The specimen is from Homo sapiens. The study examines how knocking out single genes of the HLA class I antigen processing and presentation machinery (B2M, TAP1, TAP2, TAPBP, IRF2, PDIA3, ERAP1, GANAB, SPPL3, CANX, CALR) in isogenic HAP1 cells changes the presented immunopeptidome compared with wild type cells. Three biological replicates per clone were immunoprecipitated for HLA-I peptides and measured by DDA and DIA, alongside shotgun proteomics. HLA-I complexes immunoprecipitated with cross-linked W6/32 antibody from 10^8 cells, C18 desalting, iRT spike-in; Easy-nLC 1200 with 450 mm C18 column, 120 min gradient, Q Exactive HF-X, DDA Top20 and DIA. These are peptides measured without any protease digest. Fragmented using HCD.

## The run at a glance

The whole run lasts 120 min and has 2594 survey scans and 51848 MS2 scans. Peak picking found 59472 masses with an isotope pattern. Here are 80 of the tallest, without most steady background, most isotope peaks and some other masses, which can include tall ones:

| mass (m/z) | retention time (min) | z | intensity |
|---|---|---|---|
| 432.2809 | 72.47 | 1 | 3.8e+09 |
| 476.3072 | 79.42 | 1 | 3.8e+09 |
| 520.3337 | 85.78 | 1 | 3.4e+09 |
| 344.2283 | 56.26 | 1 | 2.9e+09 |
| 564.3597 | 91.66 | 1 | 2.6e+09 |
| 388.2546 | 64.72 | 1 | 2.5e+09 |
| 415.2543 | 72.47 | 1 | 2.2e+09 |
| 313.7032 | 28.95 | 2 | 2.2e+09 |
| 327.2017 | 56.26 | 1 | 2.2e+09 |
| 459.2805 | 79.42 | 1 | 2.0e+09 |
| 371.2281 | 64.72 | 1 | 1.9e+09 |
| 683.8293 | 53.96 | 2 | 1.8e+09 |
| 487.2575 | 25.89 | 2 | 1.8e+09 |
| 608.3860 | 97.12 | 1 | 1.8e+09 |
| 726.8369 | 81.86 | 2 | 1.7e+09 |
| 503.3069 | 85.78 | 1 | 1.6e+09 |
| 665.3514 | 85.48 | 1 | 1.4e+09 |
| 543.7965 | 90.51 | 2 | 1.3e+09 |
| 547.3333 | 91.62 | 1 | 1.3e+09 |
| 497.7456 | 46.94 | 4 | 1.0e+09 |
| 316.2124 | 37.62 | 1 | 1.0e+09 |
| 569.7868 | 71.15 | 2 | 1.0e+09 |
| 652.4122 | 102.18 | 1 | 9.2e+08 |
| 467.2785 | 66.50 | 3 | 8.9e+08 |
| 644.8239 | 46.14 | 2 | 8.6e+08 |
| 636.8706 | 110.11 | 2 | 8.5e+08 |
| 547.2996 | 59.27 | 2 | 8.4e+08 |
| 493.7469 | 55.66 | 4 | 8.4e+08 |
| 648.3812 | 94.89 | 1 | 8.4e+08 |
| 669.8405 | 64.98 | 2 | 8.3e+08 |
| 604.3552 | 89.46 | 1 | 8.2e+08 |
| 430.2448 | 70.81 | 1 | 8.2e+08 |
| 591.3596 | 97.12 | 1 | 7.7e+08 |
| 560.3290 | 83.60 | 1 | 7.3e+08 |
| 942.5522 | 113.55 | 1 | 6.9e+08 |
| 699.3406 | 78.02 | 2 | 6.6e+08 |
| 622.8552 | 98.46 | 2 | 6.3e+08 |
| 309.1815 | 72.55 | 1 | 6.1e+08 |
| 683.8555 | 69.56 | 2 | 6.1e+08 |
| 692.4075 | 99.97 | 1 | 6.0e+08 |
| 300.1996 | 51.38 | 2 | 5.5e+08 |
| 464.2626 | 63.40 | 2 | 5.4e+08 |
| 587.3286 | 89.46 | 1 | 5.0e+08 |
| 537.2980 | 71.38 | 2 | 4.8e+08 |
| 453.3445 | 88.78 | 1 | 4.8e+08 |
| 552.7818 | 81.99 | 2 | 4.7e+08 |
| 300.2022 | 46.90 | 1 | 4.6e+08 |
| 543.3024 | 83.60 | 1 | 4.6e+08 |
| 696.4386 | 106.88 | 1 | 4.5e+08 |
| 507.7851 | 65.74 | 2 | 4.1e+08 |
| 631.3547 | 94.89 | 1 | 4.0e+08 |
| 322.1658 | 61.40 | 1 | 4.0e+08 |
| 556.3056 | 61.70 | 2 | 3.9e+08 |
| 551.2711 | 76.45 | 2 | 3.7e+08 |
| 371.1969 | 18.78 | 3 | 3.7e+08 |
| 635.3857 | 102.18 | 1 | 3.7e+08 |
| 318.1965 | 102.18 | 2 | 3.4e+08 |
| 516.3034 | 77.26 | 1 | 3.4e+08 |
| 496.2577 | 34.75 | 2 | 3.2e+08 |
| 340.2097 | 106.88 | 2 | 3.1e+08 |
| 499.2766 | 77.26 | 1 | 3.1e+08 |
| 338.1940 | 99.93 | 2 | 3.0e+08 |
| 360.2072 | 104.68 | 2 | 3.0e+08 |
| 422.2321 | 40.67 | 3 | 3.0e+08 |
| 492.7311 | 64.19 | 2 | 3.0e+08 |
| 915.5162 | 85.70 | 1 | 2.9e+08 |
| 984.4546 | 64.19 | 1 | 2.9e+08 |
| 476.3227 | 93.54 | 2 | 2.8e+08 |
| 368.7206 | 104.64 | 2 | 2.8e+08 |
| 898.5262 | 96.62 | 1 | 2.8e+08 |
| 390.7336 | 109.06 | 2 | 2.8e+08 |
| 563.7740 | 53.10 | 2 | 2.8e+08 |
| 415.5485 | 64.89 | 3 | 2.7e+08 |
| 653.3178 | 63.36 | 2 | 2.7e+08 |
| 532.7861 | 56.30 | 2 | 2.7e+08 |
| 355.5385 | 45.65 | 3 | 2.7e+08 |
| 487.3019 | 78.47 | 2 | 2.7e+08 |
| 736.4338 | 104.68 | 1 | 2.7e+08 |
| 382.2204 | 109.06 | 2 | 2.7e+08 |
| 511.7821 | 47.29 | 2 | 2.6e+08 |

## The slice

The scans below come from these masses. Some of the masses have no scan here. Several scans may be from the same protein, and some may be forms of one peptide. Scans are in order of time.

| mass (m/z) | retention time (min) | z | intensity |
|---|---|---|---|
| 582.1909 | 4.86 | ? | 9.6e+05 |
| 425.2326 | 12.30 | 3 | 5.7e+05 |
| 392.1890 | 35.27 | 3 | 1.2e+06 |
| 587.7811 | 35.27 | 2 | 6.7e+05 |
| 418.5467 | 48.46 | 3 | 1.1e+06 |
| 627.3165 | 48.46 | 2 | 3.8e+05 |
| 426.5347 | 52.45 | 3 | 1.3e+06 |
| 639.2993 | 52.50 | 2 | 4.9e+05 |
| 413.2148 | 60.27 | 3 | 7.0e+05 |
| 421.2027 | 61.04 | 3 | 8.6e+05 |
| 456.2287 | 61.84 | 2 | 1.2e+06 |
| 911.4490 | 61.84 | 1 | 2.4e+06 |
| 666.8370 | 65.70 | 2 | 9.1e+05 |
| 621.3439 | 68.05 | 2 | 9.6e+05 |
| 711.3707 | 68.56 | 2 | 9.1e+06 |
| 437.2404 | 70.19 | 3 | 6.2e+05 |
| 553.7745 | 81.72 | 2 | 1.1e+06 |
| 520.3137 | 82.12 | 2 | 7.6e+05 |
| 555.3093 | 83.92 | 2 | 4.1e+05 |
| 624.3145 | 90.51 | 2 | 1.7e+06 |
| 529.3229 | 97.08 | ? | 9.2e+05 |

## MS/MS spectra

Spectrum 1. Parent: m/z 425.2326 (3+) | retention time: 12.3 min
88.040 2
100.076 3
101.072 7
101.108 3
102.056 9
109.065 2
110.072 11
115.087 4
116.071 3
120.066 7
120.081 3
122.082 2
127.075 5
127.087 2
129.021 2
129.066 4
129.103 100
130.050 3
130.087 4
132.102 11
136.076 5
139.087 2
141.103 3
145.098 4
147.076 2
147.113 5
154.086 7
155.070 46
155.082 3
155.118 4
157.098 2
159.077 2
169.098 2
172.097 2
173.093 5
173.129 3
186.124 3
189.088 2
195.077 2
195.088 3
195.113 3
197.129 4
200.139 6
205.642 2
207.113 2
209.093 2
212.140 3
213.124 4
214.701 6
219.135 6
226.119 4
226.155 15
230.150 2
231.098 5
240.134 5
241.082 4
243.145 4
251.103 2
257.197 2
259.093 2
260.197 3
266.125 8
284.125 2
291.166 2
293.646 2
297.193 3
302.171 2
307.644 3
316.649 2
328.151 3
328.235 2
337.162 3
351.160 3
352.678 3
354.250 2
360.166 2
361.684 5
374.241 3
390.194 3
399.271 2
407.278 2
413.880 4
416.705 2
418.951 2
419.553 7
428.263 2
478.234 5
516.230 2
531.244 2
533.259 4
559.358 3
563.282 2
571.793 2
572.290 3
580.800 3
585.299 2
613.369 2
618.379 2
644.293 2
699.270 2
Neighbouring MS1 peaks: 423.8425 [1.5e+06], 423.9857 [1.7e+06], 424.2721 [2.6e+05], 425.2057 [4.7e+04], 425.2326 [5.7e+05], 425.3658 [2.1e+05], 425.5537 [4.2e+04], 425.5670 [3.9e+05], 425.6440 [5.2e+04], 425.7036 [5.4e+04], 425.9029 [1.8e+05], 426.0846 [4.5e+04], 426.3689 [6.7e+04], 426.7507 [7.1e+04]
Peptide: KEEEQAGKNKL
P(correct): 0.90
Alternative assignments: nothing close
Ions assigned:
| m/z | ion |
|---|---|
| 132.102 | y1 |
| 260.197 | y2 |
| 374.241 | y3 |
| 559.358 | y5 |
| 516.230 | b4 |
| 644.293 | b5 |
| 571.793 | b10 2+ |
| 613.369 | y6-NH3 |
| 240.134 | b2-H2O |
| 563.282 | b10-NH3 2+ |
| 101.108 | a1 |
| 230.150 | a2 |
| 419.553 | precursor-NH3 3+ |
| 101.072 | Imm-Q |
| 102.056 | Imm-E |

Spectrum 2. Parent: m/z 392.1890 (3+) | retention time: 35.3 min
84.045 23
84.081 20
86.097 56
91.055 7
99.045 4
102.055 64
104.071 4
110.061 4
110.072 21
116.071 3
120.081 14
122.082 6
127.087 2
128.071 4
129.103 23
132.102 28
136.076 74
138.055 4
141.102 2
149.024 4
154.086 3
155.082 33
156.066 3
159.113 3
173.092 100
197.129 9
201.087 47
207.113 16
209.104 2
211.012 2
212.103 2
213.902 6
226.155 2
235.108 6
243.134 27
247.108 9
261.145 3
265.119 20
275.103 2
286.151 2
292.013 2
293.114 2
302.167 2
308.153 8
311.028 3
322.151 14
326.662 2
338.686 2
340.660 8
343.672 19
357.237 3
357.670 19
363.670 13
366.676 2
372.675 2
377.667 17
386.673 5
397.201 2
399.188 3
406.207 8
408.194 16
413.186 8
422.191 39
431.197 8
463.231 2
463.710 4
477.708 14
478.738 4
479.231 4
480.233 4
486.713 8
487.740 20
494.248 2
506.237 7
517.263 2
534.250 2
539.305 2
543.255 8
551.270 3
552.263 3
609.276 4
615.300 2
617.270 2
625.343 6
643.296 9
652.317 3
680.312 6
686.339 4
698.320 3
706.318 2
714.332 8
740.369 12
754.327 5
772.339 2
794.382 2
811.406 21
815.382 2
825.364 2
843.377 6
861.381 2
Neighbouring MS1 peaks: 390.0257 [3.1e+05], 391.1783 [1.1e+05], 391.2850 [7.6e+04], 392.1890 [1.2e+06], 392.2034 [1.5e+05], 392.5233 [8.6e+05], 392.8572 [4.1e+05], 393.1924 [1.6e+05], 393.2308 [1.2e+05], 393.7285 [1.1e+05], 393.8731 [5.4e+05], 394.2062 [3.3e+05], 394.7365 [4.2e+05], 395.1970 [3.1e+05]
Peptide: AEYADRHAEL
P(correct): 0.99
Alternative assignments: nothing close
Ions assigned:
| m/z | ion |
|---|---|
| 132.102 | y1 |
| 261.145 | y2 |
| 625.343 | y5 |
| 740.369 | y6 |
| 811.406 | y7 |
| 406.207 | y7 2+ |
| 487.740 | y8 2+ |
| 552.263 | y9 2+ |
| 201.087 | b2 |
| 706.318 | b6 |
| 843.377 | b7 |
| 422.191 | b7 2+ |
| 243.134 | y2-H2O |
| 794.382 | y7-NH3 |
| 397.201 | y7-H2O 2+ |
| 478.738 | y8-H2O 2+ |
| 479.231 | y8-NH3 2+ |
| 543.255 | y9-H2O 2+ |
| 825.364 | b7-H2O |
| 413.186 | b7-H2O 2+ |
| 173.092 | a2 |
| 815.382 | a7 |
| 207.113 | internal YA-CO |
| 209.104 | internal HA |
| 235.108 | internal YA |
| 265.119 | internal EY-CO |
| 275.103 | internal EY-H2O |
| 293.114 | internal EY |
| 480.233 | internal ADRH |
| 494.248 | internal RHAE |
| 506.237 | internal YADR |
| 84.045 | Imm-E-H2O |
| 86.097 | Imm-L/I |
| 102.055 | Imm-E |
| 110.072 | Imm-H |
| 136.076 | Imm-Y |

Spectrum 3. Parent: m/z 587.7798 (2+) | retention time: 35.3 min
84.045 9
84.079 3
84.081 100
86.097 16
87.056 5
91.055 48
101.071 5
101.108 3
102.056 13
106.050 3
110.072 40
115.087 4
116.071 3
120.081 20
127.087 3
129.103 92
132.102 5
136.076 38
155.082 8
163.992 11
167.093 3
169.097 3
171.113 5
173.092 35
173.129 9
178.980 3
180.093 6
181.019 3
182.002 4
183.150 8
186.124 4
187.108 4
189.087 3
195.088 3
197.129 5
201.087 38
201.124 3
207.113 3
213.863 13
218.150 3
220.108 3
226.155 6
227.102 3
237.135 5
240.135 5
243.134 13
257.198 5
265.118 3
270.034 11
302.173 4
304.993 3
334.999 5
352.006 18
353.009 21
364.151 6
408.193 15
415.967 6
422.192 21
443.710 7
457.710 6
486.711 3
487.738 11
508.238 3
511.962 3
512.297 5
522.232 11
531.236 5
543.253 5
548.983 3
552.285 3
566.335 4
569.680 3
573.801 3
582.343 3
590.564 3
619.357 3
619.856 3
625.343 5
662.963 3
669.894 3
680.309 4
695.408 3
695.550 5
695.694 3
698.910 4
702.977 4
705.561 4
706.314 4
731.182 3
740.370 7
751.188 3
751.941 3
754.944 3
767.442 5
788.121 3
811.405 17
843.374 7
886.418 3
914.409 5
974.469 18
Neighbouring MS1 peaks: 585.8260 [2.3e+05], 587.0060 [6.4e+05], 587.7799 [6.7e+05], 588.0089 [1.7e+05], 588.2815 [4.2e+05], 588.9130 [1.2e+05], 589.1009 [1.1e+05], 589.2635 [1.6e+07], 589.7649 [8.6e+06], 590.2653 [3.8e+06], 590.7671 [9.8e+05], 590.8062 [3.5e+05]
The same neutral mass as scan 2, at another charge and at about the same time. Shared peaks include that scan's b6, b7, b7 2+, y1, y5, y6, y7 and y8 2+.
Peptide: AEYADRHAEL
P(correct): 0.99
Alternative assignments: nothing close
Ions assigned:
| m/z | ion |
|---|---|
| 132.102 | y1 |
| 625.343 | y5 |
| 740.370 | y6 |
| 811.405 | y7 |
| 974.469 | y8 |
| 487.738 | y8 2+ |
| 201.087 | b2 |
| 364.151 | b3 |
| 706.314 | b6 |
| 843.374 | b7 |
| 422.192 | b7 2+ |
| 914.409 | b8 |
| 457.710 | b8 2+ |
| 522.232 | b9 2+ |
| 243.134 | y2-H2O |
| 543.253 | y9-H2O 2+ |
| 173.092 | a2 |
| 886.418 | a8 |
| 84.045 | Imm-E-H2O |
| 86.097 | Imm-L/I |
| 102.056 | Imm-E |
| 110.072 | Imm-H |
| 136.076 | Imm-Y |

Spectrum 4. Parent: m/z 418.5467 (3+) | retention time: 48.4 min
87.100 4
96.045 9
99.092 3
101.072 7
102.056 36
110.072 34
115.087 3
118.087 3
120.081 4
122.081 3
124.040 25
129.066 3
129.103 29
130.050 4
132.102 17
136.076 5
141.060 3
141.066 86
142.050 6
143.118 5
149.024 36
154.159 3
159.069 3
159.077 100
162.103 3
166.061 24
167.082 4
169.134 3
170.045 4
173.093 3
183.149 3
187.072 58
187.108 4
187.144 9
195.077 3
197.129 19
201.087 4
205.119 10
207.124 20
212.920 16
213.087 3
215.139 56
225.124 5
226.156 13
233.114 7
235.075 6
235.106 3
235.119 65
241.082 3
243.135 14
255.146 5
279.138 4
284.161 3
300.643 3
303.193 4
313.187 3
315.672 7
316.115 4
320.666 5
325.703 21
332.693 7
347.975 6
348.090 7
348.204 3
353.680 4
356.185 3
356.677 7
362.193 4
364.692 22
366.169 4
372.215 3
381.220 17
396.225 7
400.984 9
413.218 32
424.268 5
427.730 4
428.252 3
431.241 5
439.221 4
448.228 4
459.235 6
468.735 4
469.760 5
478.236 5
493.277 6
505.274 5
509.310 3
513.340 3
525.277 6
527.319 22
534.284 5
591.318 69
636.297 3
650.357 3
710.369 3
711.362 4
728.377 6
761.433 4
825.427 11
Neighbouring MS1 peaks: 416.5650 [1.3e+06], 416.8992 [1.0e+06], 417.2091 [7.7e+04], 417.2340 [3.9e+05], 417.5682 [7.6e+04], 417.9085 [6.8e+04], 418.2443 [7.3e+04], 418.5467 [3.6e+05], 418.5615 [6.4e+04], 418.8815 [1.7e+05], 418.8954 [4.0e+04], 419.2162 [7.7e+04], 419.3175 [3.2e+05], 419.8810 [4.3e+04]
Peptide: GEELPHPKSM(ox)L
P(correct): 0.99
Alternative assignments: nothing close
Ions assigned:
| m/z | ion |
|---|---|
| 132.102 | y1 |
| 279.138 | y2 |
| 366.169 | y3 |
| 591.318 | y5 |
| 728.377 | y6 |
| 364.692 | y6 2+ |
| 825.427 | y7 |
| 413.218 | y7 2+ |
| 469.760 | y8 2+ |
| 534.284 | y9 2+ |
| 187.072 | b2 |
| 316.115 | b3 |
| 215.139 | y2-CH4SO |
| 527.319 | y5-CH4SO |
| 710.369 | y6-H2O |
| 332.693 | y6-CH4SO 2+ |
| 761.433 | y7-CH4SO |
| 381.220 | y7-CH4SO 2+ |
| 525.277 | y9-H2O 2+ |
| 159.077 | a2 |
| 313.187 | internal PKS |
| 348.204 | internal LPH |
| 102.056 | Imm-E |
| 110.072 | Imm-H |

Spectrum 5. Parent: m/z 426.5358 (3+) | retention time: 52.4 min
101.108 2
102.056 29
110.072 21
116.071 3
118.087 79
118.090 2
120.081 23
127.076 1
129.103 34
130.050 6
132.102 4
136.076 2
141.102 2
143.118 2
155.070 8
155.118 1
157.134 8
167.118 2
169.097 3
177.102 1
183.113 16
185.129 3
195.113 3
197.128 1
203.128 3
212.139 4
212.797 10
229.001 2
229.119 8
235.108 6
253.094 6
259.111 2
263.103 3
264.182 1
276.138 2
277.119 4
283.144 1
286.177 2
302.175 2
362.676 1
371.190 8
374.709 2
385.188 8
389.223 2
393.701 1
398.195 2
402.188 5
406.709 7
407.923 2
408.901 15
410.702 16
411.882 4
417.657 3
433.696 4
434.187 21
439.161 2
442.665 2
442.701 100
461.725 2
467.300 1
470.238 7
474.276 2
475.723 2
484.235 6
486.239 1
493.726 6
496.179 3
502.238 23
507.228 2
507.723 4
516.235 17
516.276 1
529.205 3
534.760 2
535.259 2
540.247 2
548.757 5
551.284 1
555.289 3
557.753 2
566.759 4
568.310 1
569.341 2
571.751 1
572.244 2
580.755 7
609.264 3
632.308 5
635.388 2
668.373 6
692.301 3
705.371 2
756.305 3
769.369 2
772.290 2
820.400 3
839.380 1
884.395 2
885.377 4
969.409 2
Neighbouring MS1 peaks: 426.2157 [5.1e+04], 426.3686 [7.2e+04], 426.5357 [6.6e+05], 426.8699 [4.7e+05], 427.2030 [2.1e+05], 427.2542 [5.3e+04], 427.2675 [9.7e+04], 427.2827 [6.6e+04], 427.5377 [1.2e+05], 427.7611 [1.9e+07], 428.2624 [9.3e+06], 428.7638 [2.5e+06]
Peptide: KM(ox)LNEHDFEV
P(correct): 0.99
Alternative assignments: nothing close
Ions assigned:
| m/z | ion |
|---|---|
| 118.087 | y1 |
| 276.138 | b2 |
| 389.223 | b3 |
| 195.113 | b3 2+ |
| 632.308 | b5 |
| 769.369 | b6 |
| 385.188 | b6 2+ |
| 884.395 | b7 |
| 442.701 | b7 2+ |
| 516.235 | b8 2+ |
| 580.755 | b9 2+ |
| 229.119 | y2-H2O |
| 212.139 | b2-CH4SO |
| 259.111 | b2-NH3 |
| 486.239 | b4-NH3 |
| 568.310 | b5-CH4SO |
| 705.371 | b6-CH4SO |
| 820.400 | b7-CH4SO |
| 433.696 | b7-H2O 2+ |
| 434.187 | b7-NH3 2+ |
| 507.228 | b8-H2O 2+ |
| 507.723 | b8-NH3 2+ |
| 571.751 | b9-H2O 2+ |
| 572.244 | b9-NH3 2+ |
| 101.108 | a1 |
| 235.108 | internal DF-CO |
| 253.094 | internal HD |
| 263.103 | internal DF |
| 277.119 | internal FE |
| 496.179 | internal NEHD |
| 529.205 | internal EHDF |
| 102.056 | Imm-E |
| 110.072 | Imm-H |
| 120.081 | Imm-F |

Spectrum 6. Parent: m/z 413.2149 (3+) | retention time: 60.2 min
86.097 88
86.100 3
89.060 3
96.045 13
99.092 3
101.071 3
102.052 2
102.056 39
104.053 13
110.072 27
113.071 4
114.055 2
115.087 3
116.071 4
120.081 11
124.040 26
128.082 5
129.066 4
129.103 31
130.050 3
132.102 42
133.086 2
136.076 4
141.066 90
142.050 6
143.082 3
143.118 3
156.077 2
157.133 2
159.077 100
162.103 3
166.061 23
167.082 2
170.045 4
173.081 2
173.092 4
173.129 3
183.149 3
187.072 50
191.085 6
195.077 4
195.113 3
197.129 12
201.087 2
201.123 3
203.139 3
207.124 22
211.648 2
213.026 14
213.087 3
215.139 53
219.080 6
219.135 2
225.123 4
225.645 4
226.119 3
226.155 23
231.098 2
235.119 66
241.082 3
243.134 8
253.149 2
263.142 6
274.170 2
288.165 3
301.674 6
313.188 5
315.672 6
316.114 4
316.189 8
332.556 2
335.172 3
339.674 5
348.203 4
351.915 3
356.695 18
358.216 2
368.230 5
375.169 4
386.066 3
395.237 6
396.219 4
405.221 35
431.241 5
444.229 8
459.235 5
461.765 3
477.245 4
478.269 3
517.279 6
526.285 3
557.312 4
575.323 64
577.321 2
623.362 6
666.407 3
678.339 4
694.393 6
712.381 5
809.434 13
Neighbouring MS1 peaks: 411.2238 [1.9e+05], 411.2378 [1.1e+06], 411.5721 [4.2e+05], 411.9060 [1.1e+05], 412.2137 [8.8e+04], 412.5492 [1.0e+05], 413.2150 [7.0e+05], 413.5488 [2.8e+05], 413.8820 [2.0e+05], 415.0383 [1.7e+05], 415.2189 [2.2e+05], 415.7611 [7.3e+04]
Against scan 4, this peptide measures about 16.00 Da lighter. Shared peaks include that scan's b2, b3 and y1. Moved by the same mass, divided by the ion's charge: that scan's y2 to 263.142, y5 to 575.323, y6 to 712.381, y6 2+ to 356.695, y7 to 809.434.
Peptide: GEELPHPKSML
P(correct): 0.99
Alternative assignments: nothing close
Ions assigned:
| m/z | ion |
|---|---|
| 132.102 | y1 |
| 263.142 | y2 |
| 478.269 | y4 |
| 575.323 | y5 |
| 288.165 | y5 2+ |
| 712.381 | y6 |
| 356.695 | y6 2+ |
| 809.434 | y7 |
| 405.221 | y7 2+ |
| 461.765 | y8 2+ |
| 526.285 | y9 2+ |
| 187.072 | b2 |
| 316.114 | b3 |
| 557.312 | y5-H2O |
| 396.219 | y7-H2O 2+ |
| 517.279 | y9-H2O 2+ |
| 159.077 | a2 |
| 191.085 | internal SM-CO |
| 207.124 | internal PH-CO |
| 215.139 | internal EL-CO |
| 219.080 | internal SM |
| 225.123 | internal EL-H2O |
| 226.155 | internal PK |
| 235.119 | internal PH |
| 243.134 | internal EL |
| 313.188 | internal PKS |
| 348.203 | internal LPH |
| 444.229 | internal PKSM |
| 477.245 | internal ELPH |
| 678.339 | internal PHPKSM |
| 86.097 | Imm-L/I |
| 102.056 | Imm-E |
| 104.053 | Imm-M |
| 110.072 | Imm-H |

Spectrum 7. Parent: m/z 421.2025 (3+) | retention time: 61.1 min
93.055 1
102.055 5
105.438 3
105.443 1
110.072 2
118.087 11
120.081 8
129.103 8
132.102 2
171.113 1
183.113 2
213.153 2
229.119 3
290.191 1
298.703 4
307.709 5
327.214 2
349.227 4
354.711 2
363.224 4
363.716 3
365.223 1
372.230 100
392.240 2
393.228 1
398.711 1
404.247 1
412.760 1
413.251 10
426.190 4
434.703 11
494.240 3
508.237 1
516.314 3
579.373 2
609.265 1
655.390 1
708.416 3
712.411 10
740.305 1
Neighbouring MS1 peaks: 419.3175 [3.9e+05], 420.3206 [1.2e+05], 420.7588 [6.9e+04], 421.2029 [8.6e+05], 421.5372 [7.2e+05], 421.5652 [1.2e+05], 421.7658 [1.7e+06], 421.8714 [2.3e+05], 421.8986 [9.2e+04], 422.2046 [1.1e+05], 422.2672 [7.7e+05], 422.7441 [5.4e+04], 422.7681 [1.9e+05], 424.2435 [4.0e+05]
Against scan 5, this peptide measures about 16.00 Da lighter. Recurring here: that scan's y1. Shifted by that mass, divided by the ion's charge: scan 5's b7 2+ to 434.703, b8 2+ to 508.237.
Peptide: KMLNEHDFEV
P(correct): 0.90
Alternative assignments: nothing close
Ions assigned:
| m/z | ion |
|---|---|
| 118.087 | y1 |
| 434.703 | b7 2+ |
| 508.237 | b8 2+ |
| 229.119 | y2-H2O |
| 426.190 | b7-NH3 2+ |
| 102.055 | Imm-E |
| 110.072 | Imm-H |
| 120.081 | Imm-F |

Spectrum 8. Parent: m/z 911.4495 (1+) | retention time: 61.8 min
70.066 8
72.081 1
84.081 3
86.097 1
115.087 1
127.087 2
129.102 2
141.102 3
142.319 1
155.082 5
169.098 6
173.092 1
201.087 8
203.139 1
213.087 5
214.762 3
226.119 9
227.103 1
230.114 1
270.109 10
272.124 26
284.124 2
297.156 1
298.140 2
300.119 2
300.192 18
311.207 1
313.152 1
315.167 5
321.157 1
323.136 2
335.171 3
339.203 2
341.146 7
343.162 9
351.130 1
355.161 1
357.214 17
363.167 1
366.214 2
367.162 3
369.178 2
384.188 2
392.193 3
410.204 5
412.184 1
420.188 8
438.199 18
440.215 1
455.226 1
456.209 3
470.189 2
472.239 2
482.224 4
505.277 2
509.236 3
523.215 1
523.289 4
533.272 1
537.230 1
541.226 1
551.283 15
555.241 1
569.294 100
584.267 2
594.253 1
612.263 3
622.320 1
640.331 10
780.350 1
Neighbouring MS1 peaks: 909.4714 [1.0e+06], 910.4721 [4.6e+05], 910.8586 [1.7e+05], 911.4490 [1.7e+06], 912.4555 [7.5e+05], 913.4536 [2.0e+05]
Peptide: AEAAPDGPAL
P(correct): 0.99
Alternative assignments: nothing close
Ions assigned:
| m/z | ion |
|---|---|
| 203.139 | y2 |
| 300.192 | y3 |
| 357.214 | y4 |
| 472.239 | y5 |
| 569.294 | y6 |
| 640.331 | y7 |
| 201.087 | b2 |
| 272.124 | b3 |
| 343.162 | b4 |
| 440.215 | b5 |
| 555.241 | b6 |
| 612.263 | b7 |
| 780.350 | b9 |
| 339.203 | y4-H2O |
| 551.283 | y6-H2O |
| 622.320 | y7-H2O |
| 537.230 | b6-H2O |
| 594.253 | b7-H2O |
| 173.092 | a2 |
| 315.167 | a4 |
| 584.267 | a7 |
| 127.087 | internal GP-CO |
| 141.102 | internal AP-CO |
| 155.082 | internal GP |
| 169.098 | internal AP |
| 213.087 | internal PD |
| 226.119 | internal GPA |
| 270.109 | internal PDG |
| 284.124 | internal APD |
| 341.146 | internal APDG |
| 355.161 | internal AAPD |
| 367.162 | internal PDGP |
| 369.178 | internal EAAP |
| 438.199 | internal PDGPA |
| 70.066 | Imm-P |
| 86.097 | Imm-L/I |

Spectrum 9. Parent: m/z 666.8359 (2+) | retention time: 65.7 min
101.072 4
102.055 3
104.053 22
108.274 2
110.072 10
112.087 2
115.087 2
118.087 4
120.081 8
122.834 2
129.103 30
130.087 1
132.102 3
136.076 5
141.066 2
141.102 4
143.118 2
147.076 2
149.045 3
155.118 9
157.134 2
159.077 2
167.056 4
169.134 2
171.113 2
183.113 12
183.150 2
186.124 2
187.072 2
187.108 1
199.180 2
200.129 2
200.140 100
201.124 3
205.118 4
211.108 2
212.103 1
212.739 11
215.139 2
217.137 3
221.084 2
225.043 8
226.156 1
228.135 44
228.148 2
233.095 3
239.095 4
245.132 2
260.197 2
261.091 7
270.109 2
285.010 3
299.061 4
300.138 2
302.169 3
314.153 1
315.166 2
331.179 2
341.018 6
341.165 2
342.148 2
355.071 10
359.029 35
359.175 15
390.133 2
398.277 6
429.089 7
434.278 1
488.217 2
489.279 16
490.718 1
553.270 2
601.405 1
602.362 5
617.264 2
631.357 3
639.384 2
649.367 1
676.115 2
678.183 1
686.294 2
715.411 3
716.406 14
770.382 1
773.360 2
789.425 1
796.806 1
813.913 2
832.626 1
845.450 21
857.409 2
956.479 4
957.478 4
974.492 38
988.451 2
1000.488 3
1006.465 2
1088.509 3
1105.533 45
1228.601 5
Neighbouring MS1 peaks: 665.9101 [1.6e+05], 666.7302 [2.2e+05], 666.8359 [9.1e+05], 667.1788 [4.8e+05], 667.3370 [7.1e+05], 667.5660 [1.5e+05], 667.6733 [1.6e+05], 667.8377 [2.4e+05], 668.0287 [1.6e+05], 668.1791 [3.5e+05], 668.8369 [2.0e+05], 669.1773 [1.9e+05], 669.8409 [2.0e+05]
Peptide: NLMEENIRQSV
P(correct): 0.99
Alternative assignments: nothing close
Ions assigned:
| m/z | ion |
|---|---|
| 118.087 | y1 |
| 205.118 | y2 |
| 489.279 | y4 |
| 602.362 | y5 |
| 716.406 | y6 |
| 845.450 | y7 |
| 974.492 | y8 |
| 1105.533 | y9 |
| 553.270 | y9 2+ |
| 228.135 | b2 |
| 359.175 | b3 |
| 488.217 | b4 |
| 617.264 | b5 |
| 1000.488 | b8 |
| 187.108 | y2-H2O |
| 315.166 | y3-H2O |
| 956.479 | y8-H2O |
| 1088.509 | y9-NH3 |
| 211.108 | b2-NH3 |
| 341.165 | b3-H2O |
| 342.148 | b3-NH3 |
| 200.140 | a2 |
| 331.179 | a3 |
| 217.137 | internal LM-CO |
| 233.095 | internal ME-CO |
| 245.132 | internal LM |
| 261.091 | internal ME |
| 390.133 | internal MEE |
| 101.072 | Imm-Q |
| 102.055 | Imm-E |
| 104.053 | Imm-M |
| 112.087 | Imm-R-NH3 |
| 957.478 | y8-H2O 13C |

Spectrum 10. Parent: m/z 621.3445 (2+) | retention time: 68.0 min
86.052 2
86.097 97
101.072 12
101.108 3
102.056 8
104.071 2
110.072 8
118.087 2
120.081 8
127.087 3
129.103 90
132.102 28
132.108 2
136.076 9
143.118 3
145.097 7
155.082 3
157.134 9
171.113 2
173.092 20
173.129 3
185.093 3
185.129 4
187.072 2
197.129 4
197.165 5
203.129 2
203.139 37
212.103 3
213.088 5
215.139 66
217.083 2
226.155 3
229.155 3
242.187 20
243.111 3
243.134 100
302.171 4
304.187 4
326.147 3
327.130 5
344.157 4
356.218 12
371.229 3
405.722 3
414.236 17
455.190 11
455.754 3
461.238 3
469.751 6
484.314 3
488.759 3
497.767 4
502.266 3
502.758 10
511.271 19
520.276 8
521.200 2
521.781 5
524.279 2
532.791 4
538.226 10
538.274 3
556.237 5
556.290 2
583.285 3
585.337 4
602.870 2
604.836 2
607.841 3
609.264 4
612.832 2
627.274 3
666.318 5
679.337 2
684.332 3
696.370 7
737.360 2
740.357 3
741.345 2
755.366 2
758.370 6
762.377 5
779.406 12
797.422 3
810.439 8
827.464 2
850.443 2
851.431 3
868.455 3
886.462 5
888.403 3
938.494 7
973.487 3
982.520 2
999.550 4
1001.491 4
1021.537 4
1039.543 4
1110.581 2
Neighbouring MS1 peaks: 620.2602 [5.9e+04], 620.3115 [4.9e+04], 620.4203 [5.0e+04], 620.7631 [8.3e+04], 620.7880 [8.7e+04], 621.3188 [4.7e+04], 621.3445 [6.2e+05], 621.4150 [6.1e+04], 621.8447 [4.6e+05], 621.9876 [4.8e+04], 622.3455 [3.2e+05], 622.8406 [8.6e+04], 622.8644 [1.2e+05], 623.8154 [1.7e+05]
Peptide: LELKPDNQTAL
P(correct): 0.99
Alternative assignments: nothing close
Ions assigned:
| m/z | ion |
|---|---|
| 132.102 | y1 |
| 203.139 | y2 |
| 304.187 | y3 |
| 758.370 | y7 |
| 886.462 | y8 |
| 999.550 | y9 |
| 243.134 | b2 |
| 356.218 | b3 |
| 484.314 | b4 |
| 810.439 | b7 |
| 405.722 | b7 2+ |
| 938.494 | b8 |
| 469.751 | b8 2+ |
| 1039.543 | b9 |
| 520.276 | b9 2+ |
| 1110.581 | b10 |
| 185.129 | y2-H2O |
| 414.236 | y4-H2O |
| 740.357 | y7-H2O |
| 741.345 | y7-NH3 |
| 868.455 | y8-H2O |
| 982.520 | y9-NH3 |
| 556.290 | y10-NH3 2+ |
| 461.238 | b8-NH3 2+ |
| 1021.537 | b9-H2O |
| 511.271 | b9-H2O 2+ |
| 215.139 | a2 |
| 612.832 | precursor-NH3 2+ |
| 145.097 | internal TA-CO |
| 155.082 | internal TA-H2O |
| 173.092 | internal TA |
| 185.093 | internal PD-CO |
| 213.088 | internal PD |
| 226.155 | internal KP |
| 242.187 | internal LK |
| 243.111 | internal NQ |
| 326.147 | internal NQT-H2O |
| 327.130 | internal PDN |
| 344.157 | internal NQT |
| 371.229 | internal ELK |
| 455.190 | internal PDNQ |
| 556.237 | internal PDNQT |
| 627.274 | internal PDNQTA |
| 86.097 | Imm-L/I |
| 101.072 | Imm-Q |
| 101.108 | Imm-K |
| 102.056 | Imm-E |

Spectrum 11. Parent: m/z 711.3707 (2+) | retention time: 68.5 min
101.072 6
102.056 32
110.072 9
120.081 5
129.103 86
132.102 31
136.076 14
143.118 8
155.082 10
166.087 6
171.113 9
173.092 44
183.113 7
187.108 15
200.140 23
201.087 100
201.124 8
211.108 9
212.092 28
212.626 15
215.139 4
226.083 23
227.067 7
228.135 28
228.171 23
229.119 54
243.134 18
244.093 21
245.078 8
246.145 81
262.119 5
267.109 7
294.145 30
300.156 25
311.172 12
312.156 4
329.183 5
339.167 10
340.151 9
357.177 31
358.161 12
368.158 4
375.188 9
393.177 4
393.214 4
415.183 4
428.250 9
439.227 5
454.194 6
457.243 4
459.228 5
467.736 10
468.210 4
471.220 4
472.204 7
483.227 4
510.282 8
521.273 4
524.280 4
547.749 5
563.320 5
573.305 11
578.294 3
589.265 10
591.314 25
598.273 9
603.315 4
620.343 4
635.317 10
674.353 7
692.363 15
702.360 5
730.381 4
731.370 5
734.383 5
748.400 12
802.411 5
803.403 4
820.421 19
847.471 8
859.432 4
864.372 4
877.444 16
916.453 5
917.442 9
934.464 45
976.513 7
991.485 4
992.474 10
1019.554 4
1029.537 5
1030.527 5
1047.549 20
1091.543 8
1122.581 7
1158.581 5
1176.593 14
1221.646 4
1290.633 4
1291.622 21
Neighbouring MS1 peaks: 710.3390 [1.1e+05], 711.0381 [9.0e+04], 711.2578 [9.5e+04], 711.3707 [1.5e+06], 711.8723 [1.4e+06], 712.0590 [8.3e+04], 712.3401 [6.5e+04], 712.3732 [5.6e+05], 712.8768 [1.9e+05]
Peptide: AEVKYTQGGLENL
P(correct): 0.99
Alternative assignments: nothing close
Ions assigned:
| m/z | ion |
|---|---|
| 132.102 | y1 |
| 246.145 | y2 |
| 375.188 | y3 |
| 730.381 | y7 |
| 1122.581 | y10 |
| 1221.646 | y11 |
| 201.087 | b2 |
| 300.156 | b3 |
| 428.250 | b4 |
| 591.314 | b5 |
| 692.363 | b6 |
| 820.421 | b7 |
| 877.444 | b8 |
| 439.227 | b8 2+ |
| 934.464 | b9 |
| 467.736 | b9 2+ |
| 1047.549 | b10 |
| 524.280 | b10 2+ |
| 1176.593 | b11 |
| 1290.633 | b12 |
| 228.135 | y2-H2O |
| 229.119 | y2-NH3 |
| 357.177 | y3-H2O |
| 358.161 | y3-NH3 |
| 573.305 | b5-H2O |
| 674.353 | b6-H2O |
| 802.411 | b7-H2O |
| 803.403 | b7-NH3 |
| 859.432 | b8-H2O |
| 916.453 | b9-H2O |
| 917.442 | b9-NH3 |
| 459.228 | b9-NH3 2+ |
| 1029.537 | b10-H2O |
| 1030.527 | b10-NH3 |
| 1158.581 | b11-H2O |
| 173.092 | a2 |
| 563.320 | a5 |
| 1019.554 | a10 |
| 702.360 | precursor-H2O 2+ |
| 143.118 | internal GL-CO |
| 171.113 | internal GL |
| 215.139 | internal LE-CO |
| 226.083 | internal EN-H2O |
| 228.171 | internal VK |
| 243.134 | internal LE |
| 244.093 | internal EN |
| 393.177 | internal YTQ |
| 393.214 | internal KYT |
| 521.273 | internal KYTQ |
| 101.072 | Imm-Q |
| 102.056 | Imm-E |
| 136.076 | Imm-Y |

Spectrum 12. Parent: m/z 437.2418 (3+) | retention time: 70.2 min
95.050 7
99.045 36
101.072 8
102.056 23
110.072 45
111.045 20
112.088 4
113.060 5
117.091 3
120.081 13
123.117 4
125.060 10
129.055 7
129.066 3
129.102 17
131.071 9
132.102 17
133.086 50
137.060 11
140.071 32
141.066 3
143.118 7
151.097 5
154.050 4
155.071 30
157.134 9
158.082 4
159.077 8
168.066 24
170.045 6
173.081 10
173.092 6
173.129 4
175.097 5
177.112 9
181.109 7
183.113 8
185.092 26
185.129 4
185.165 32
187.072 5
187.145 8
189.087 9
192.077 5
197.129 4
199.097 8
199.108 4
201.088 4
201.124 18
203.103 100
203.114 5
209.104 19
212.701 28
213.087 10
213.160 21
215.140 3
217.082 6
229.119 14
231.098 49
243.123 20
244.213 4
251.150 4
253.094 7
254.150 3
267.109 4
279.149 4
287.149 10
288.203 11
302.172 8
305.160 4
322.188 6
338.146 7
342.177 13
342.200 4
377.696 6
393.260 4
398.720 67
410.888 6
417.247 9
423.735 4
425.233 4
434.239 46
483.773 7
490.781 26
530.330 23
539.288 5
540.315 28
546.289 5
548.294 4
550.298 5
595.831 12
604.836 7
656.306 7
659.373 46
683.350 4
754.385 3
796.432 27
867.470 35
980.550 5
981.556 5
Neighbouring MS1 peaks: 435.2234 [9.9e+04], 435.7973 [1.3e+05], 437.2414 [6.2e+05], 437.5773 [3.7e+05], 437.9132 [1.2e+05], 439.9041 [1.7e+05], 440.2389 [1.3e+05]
Peptide: TEVLAHEIERL
P(correct): 0.99
Alternative assignments: nothing close
Ions assigned:
| m/z | ion |
|---|---|
| 132.102 | y1 |
| 288.203 | y2 |
| 417.247 | y3 |
| 530.330 | y4 |
| 659.373 | y5 |
| 796.432 | y6 |
| 398.720 | y6 2+ |
| 867.470 | y7 |
| 434.239 | y7 2+ |
| 980.550 | y8 |
| 490.781 | y8 2+ |
| 540.315 | y9 2+ |
| 604.836 | y10 2+ |
| 231.098 | b2 |
| 595.831 | y10-H2O 2+ |
| 213.087 | b2-H2O |
| 203.103 | a2 |
| 302.172 | a3 |
| 157.134 | internal LA-CO |
| 181.109 | internal AH-CO |
| 185.129 | internal LA |
| 185.165 | internal VL-CO |
| 201.124 | internal EV-CO |
| 209.104 | internal AH |
| 213.160 | internal VL |
| 229.119 | internal EV |
| 267.109 | internal HE |
| 322.188 | internal LAH |
| 338.146 | internal AHE |
| 342.200 | internal EVL |
| 102.056 | Imm-E |
| 110.072 | Imm-H |
| 112.088 | Imm-R-NH3 |
| 981.556 | y8 13C |

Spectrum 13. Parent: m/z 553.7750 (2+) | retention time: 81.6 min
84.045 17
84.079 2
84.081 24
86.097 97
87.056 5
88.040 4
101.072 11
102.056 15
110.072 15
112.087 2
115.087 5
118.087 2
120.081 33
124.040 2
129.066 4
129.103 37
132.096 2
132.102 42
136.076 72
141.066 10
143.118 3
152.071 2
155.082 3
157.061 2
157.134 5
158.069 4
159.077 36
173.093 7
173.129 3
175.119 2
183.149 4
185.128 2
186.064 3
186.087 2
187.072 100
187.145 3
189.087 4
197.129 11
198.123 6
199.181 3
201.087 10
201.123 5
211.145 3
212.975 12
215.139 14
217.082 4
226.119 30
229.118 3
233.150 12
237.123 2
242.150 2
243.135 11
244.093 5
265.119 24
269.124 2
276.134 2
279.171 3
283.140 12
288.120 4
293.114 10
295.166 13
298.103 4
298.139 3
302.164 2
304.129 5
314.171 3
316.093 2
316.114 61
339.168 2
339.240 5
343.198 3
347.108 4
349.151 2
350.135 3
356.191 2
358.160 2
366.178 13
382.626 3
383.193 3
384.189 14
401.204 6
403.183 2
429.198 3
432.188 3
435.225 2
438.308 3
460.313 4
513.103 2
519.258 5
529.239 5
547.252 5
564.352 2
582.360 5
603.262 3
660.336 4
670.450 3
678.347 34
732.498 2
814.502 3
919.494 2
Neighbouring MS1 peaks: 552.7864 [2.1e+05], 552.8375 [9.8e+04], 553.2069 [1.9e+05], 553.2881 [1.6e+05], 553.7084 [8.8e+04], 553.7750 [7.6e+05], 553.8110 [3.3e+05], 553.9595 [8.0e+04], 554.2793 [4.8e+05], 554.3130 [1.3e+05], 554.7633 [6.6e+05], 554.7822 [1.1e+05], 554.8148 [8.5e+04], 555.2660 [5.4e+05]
Peptide: GEEIPQGTYL
P(correct): 0.95
Alternative assignments: nothing close
Ions assigned:
| m/z | ion |
|---|---|
| 132.102 | y1 |
| 295.166 | y2 |
| 678.347 | y6 |
| 187.072 | b2 |
| 316.114 | b3 |
| 429.198 | b4 |
| 435.225 | y4-H2O |
| 660.336 | y6-H2O |
| 298.103 | b3-H2O |
| 159.077 | a2 |
| 288.120 | a3 |
| 401.204 | a4 |
| 183.149 | internal IP-CO |
| 186.087 | internal QG |
| 198.123 | internal PQ-CO |
| 211.145 | internal IP |
| 215.139 | internal EI-CO |
| 226.119 | internal PQ |
| 237.123 | internal TY-CO |
| 243.135 | internal EI |
| 265.119 | internal TY |
| 283.140 | internal PQG |
| 384.189 | internal PQGT |
| 547.252 | internal PQGTY |
| 84.045 | Imm-E-H2O |
| 86.097 | Imm-L/I |
| 101.072 | Imm-Q |
| 102.056 | Imm-E |
| 136.076 | Imm-Y |

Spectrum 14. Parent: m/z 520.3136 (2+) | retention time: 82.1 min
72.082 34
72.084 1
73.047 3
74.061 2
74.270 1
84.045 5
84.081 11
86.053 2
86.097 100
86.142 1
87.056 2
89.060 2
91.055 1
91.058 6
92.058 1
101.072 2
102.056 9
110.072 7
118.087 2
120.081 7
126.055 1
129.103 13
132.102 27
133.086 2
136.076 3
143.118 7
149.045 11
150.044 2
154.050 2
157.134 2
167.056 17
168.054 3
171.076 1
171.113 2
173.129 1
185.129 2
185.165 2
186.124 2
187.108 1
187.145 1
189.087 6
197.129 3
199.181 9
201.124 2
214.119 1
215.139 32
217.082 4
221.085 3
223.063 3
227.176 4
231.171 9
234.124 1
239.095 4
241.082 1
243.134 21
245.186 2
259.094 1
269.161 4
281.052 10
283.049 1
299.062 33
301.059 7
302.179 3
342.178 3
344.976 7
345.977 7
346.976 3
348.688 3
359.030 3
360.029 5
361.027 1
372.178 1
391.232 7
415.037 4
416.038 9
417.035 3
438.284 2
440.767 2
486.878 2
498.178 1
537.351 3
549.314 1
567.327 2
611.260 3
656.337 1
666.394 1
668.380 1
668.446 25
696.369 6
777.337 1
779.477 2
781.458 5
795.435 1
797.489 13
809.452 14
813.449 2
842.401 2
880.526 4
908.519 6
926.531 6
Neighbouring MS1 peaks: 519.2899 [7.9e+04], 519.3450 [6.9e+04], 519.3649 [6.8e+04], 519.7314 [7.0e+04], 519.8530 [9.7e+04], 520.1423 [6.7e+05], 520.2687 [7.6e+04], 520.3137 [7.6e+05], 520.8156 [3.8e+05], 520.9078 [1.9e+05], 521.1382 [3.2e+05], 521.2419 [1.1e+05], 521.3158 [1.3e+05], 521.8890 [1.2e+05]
Peptide: LEEPRAIVL
P(correct): 0.99
Alternative assignments: nothing close
Ions assigned:
| m/z | ion |
|---|---|
| 132.102 | y1 |
| 231.171 | y2 |
| 668.446 | y6 |
| 797.489 | y7 |
| 926.531 | y8 |
| 243.134 | b2 |
| 372.178 | b3 |
| 696.369 | b6 |
| 348.688 | b6 2+ |
| 809.452 | b7 |
| 908.519 | b8 |
| 779.477 | y7-H2O |
| 215.139 | a2 |
| 781.458 | a7 |
| 880.526 | a8 |
| 157.134 | internal AI-CO |
| 185.129 | internal AI |
| 241.082 | internal EE-H2O |
| 259.094 | internal EE |
| 438.284 | internal PRAI |
| 537.351 | internal PRAIV |
| 72.082 | Imm-V |
| 84.045 | Imm-E-H2O |
| 86.097 | Imm-L/I |
| 102.056 | Imm-E |

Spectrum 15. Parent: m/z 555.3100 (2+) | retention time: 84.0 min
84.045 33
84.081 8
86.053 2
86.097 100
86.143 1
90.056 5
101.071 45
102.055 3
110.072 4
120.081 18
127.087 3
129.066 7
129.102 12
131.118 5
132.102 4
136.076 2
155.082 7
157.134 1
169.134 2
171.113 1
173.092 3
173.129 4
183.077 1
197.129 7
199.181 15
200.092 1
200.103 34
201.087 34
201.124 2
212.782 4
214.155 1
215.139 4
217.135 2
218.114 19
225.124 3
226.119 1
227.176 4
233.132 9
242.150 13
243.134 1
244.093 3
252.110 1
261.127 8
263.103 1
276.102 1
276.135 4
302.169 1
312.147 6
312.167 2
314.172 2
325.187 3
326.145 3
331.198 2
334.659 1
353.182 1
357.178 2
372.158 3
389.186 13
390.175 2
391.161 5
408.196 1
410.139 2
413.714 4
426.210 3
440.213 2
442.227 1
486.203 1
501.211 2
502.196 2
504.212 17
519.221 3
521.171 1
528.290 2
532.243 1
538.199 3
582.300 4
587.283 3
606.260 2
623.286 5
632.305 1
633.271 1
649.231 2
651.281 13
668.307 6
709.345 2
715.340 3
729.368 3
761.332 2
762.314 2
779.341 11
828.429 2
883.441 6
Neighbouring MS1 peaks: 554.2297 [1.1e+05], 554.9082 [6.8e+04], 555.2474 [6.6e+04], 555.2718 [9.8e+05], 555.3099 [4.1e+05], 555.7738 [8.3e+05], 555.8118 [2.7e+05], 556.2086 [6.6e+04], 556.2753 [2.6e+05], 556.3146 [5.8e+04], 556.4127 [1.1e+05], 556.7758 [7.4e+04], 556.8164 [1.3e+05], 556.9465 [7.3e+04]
Peptide: ILGPFGVNHGV
P(correct): 0.99
Alternative assignments: nothing close
Ions assigned:
| m/z | ion |
|---|---|
| 312.167 | y3 |
| 426.210 | y4 |
| 582.300 | y6 |
| 729.368 | y7 |
| 413.714 | y8 2+ |
| 883.441 | y9 |
| 442.227 | y9 2+ |
| 227.176 | b2 |
| 408.196 | y4-H2O |
| 199.181 | a2 |
| 86.097 | Imm-L/I |
| 110.072 | Imm-H |
| 120.081 | Imm-F |

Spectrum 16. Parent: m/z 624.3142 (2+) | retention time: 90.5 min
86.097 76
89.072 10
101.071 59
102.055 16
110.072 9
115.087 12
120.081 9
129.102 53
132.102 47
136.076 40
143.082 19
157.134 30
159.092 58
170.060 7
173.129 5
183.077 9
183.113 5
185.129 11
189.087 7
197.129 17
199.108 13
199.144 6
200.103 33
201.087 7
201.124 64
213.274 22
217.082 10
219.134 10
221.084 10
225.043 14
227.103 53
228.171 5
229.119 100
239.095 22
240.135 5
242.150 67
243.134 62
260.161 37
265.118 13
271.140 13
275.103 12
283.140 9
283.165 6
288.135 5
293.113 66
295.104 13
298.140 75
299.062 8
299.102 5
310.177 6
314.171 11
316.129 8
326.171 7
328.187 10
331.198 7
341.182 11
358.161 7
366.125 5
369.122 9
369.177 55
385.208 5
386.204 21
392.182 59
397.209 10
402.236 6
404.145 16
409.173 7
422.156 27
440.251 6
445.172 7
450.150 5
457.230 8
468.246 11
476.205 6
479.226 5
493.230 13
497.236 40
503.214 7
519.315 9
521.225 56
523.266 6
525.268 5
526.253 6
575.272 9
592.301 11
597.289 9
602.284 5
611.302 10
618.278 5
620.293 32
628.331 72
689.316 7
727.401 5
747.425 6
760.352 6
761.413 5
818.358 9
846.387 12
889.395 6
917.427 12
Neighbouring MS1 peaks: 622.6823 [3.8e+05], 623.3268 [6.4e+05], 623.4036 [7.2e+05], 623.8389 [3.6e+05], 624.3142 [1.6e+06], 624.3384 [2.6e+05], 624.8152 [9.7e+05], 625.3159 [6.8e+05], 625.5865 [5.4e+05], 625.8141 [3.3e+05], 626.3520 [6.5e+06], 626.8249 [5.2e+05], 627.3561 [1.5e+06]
Peptide: VEYEVPEAAQL
P(correct): 0.99
Alternative assignments: nothing close
Ions assigned:
| m/z | ion |
|---|---|
| 132.102 | y1 |
| 260.161 | y2 |
| 331.198 | y3 |
| 402.236 | y4 |
| 628.331 | y6 |
| 727.401 | y7 |
| 229.119 | b2 |
| 392.182 | b3 |
| 521.225 | b4 |
| 620.293 | b5 |
| 846.387 | b7 |
| 917.427 | b8 |
| 242.150 | y2-H2O |
| 243.134 | y2-NH3 |
| 314.171 | y3-NH3 |
| 385.208 | y4-NH3 |
| 611.302 | y6-NH3 |
| 503.214 | b4-H2O |
| 602.284 | b5-H2O |
| 201.124 | a2 |
| 493.230 | a4 |
| 592.301 | a5 |
| 271.140 | internal AAQ |
| 298.140 | internal PEA |
| 326.171 | internal EVP |
| 369.177 | internal PEAA |
| 397.209 | internal VPEA |
| 404.145 | internal EYE-H2O |
| 422.156 | internal EYE |
| 497.236 | internal PEAAQ |
| 86.097 | Imm-L/I |
| 101.071 | Imm-Q |
| 102.055 | Imm-E |
| 136.076 | Imm-Y |

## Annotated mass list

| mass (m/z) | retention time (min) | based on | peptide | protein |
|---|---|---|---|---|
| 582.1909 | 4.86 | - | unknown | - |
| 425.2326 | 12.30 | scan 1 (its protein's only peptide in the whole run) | KEEEQAGKNKL | RWDD1 (rests on one peptide) |
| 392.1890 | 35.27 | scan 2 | AEYADRHAEL | MTA3 |
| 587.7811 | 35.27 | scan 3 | AEYADRHAEL | MTA3 |
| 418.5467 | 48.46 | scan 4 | GEELPHPKSM(ox)L | ATL2 (or a close relative) |
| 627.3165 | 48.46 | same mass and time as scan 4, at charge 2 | GEELPHPKSM(ox)L | ATL2 (or a close relative) |
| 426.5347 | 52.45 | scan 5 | KM(ox)LNEHDFEV | BRCA1 |
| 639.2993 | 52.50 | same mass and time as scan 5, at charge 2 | KM(ox)LNEHDFEV | BRCA1 |
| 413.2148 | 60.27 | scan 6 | GEELPHPKSML | ATL2 (or a close relative) |
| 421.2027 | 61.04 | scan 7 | KMLNEHDFEV | BRCA1 |
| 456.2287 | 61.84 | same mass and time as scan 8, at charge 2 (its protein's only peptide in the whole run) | AEAAPDGPAL | DDX51 (rests on one peptide) |
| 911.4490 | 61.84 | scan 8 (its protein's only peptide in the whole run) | AEAAPDGPAL | DDX51 (rests on one peptide) |
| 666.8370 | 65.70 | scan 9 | NLMEENIRQSV | ATL2 |
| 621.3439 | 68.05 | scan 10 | LELKPDNQTAL | PEX5 |
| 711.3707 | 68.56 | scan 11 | AEVKYTQGGLENL | EMC2 |
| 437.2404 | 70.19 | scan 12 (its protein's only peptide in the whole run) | TEVLAHEIERL | TRIM35 (rests on one peptide) |
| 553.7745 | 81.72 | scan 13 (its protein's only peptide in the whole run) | GEEIPQGTYL | GPATCH3 (rests on one peptide) |
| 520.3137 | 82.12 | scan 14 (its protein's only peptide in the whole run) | LEEPRAIVL | LRP6 (rests on one peptide) |
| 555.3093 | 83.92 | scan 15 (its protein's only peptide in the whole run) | ILGPFGVNHGV | PCMTD2 (rests on one peptide) |
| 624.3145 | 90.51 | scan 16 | VEYEVPEAAQL | PUF60 |
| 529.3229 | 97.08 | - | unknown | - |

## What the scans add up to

- Scans 4, 6 and 9: 2 peptides of Atlastin-2 (ATL2, Q8NHH9). These scans cover residues 365-375 and 552-562 of its 583 residues. 1 of the peptides could also come from a close relative.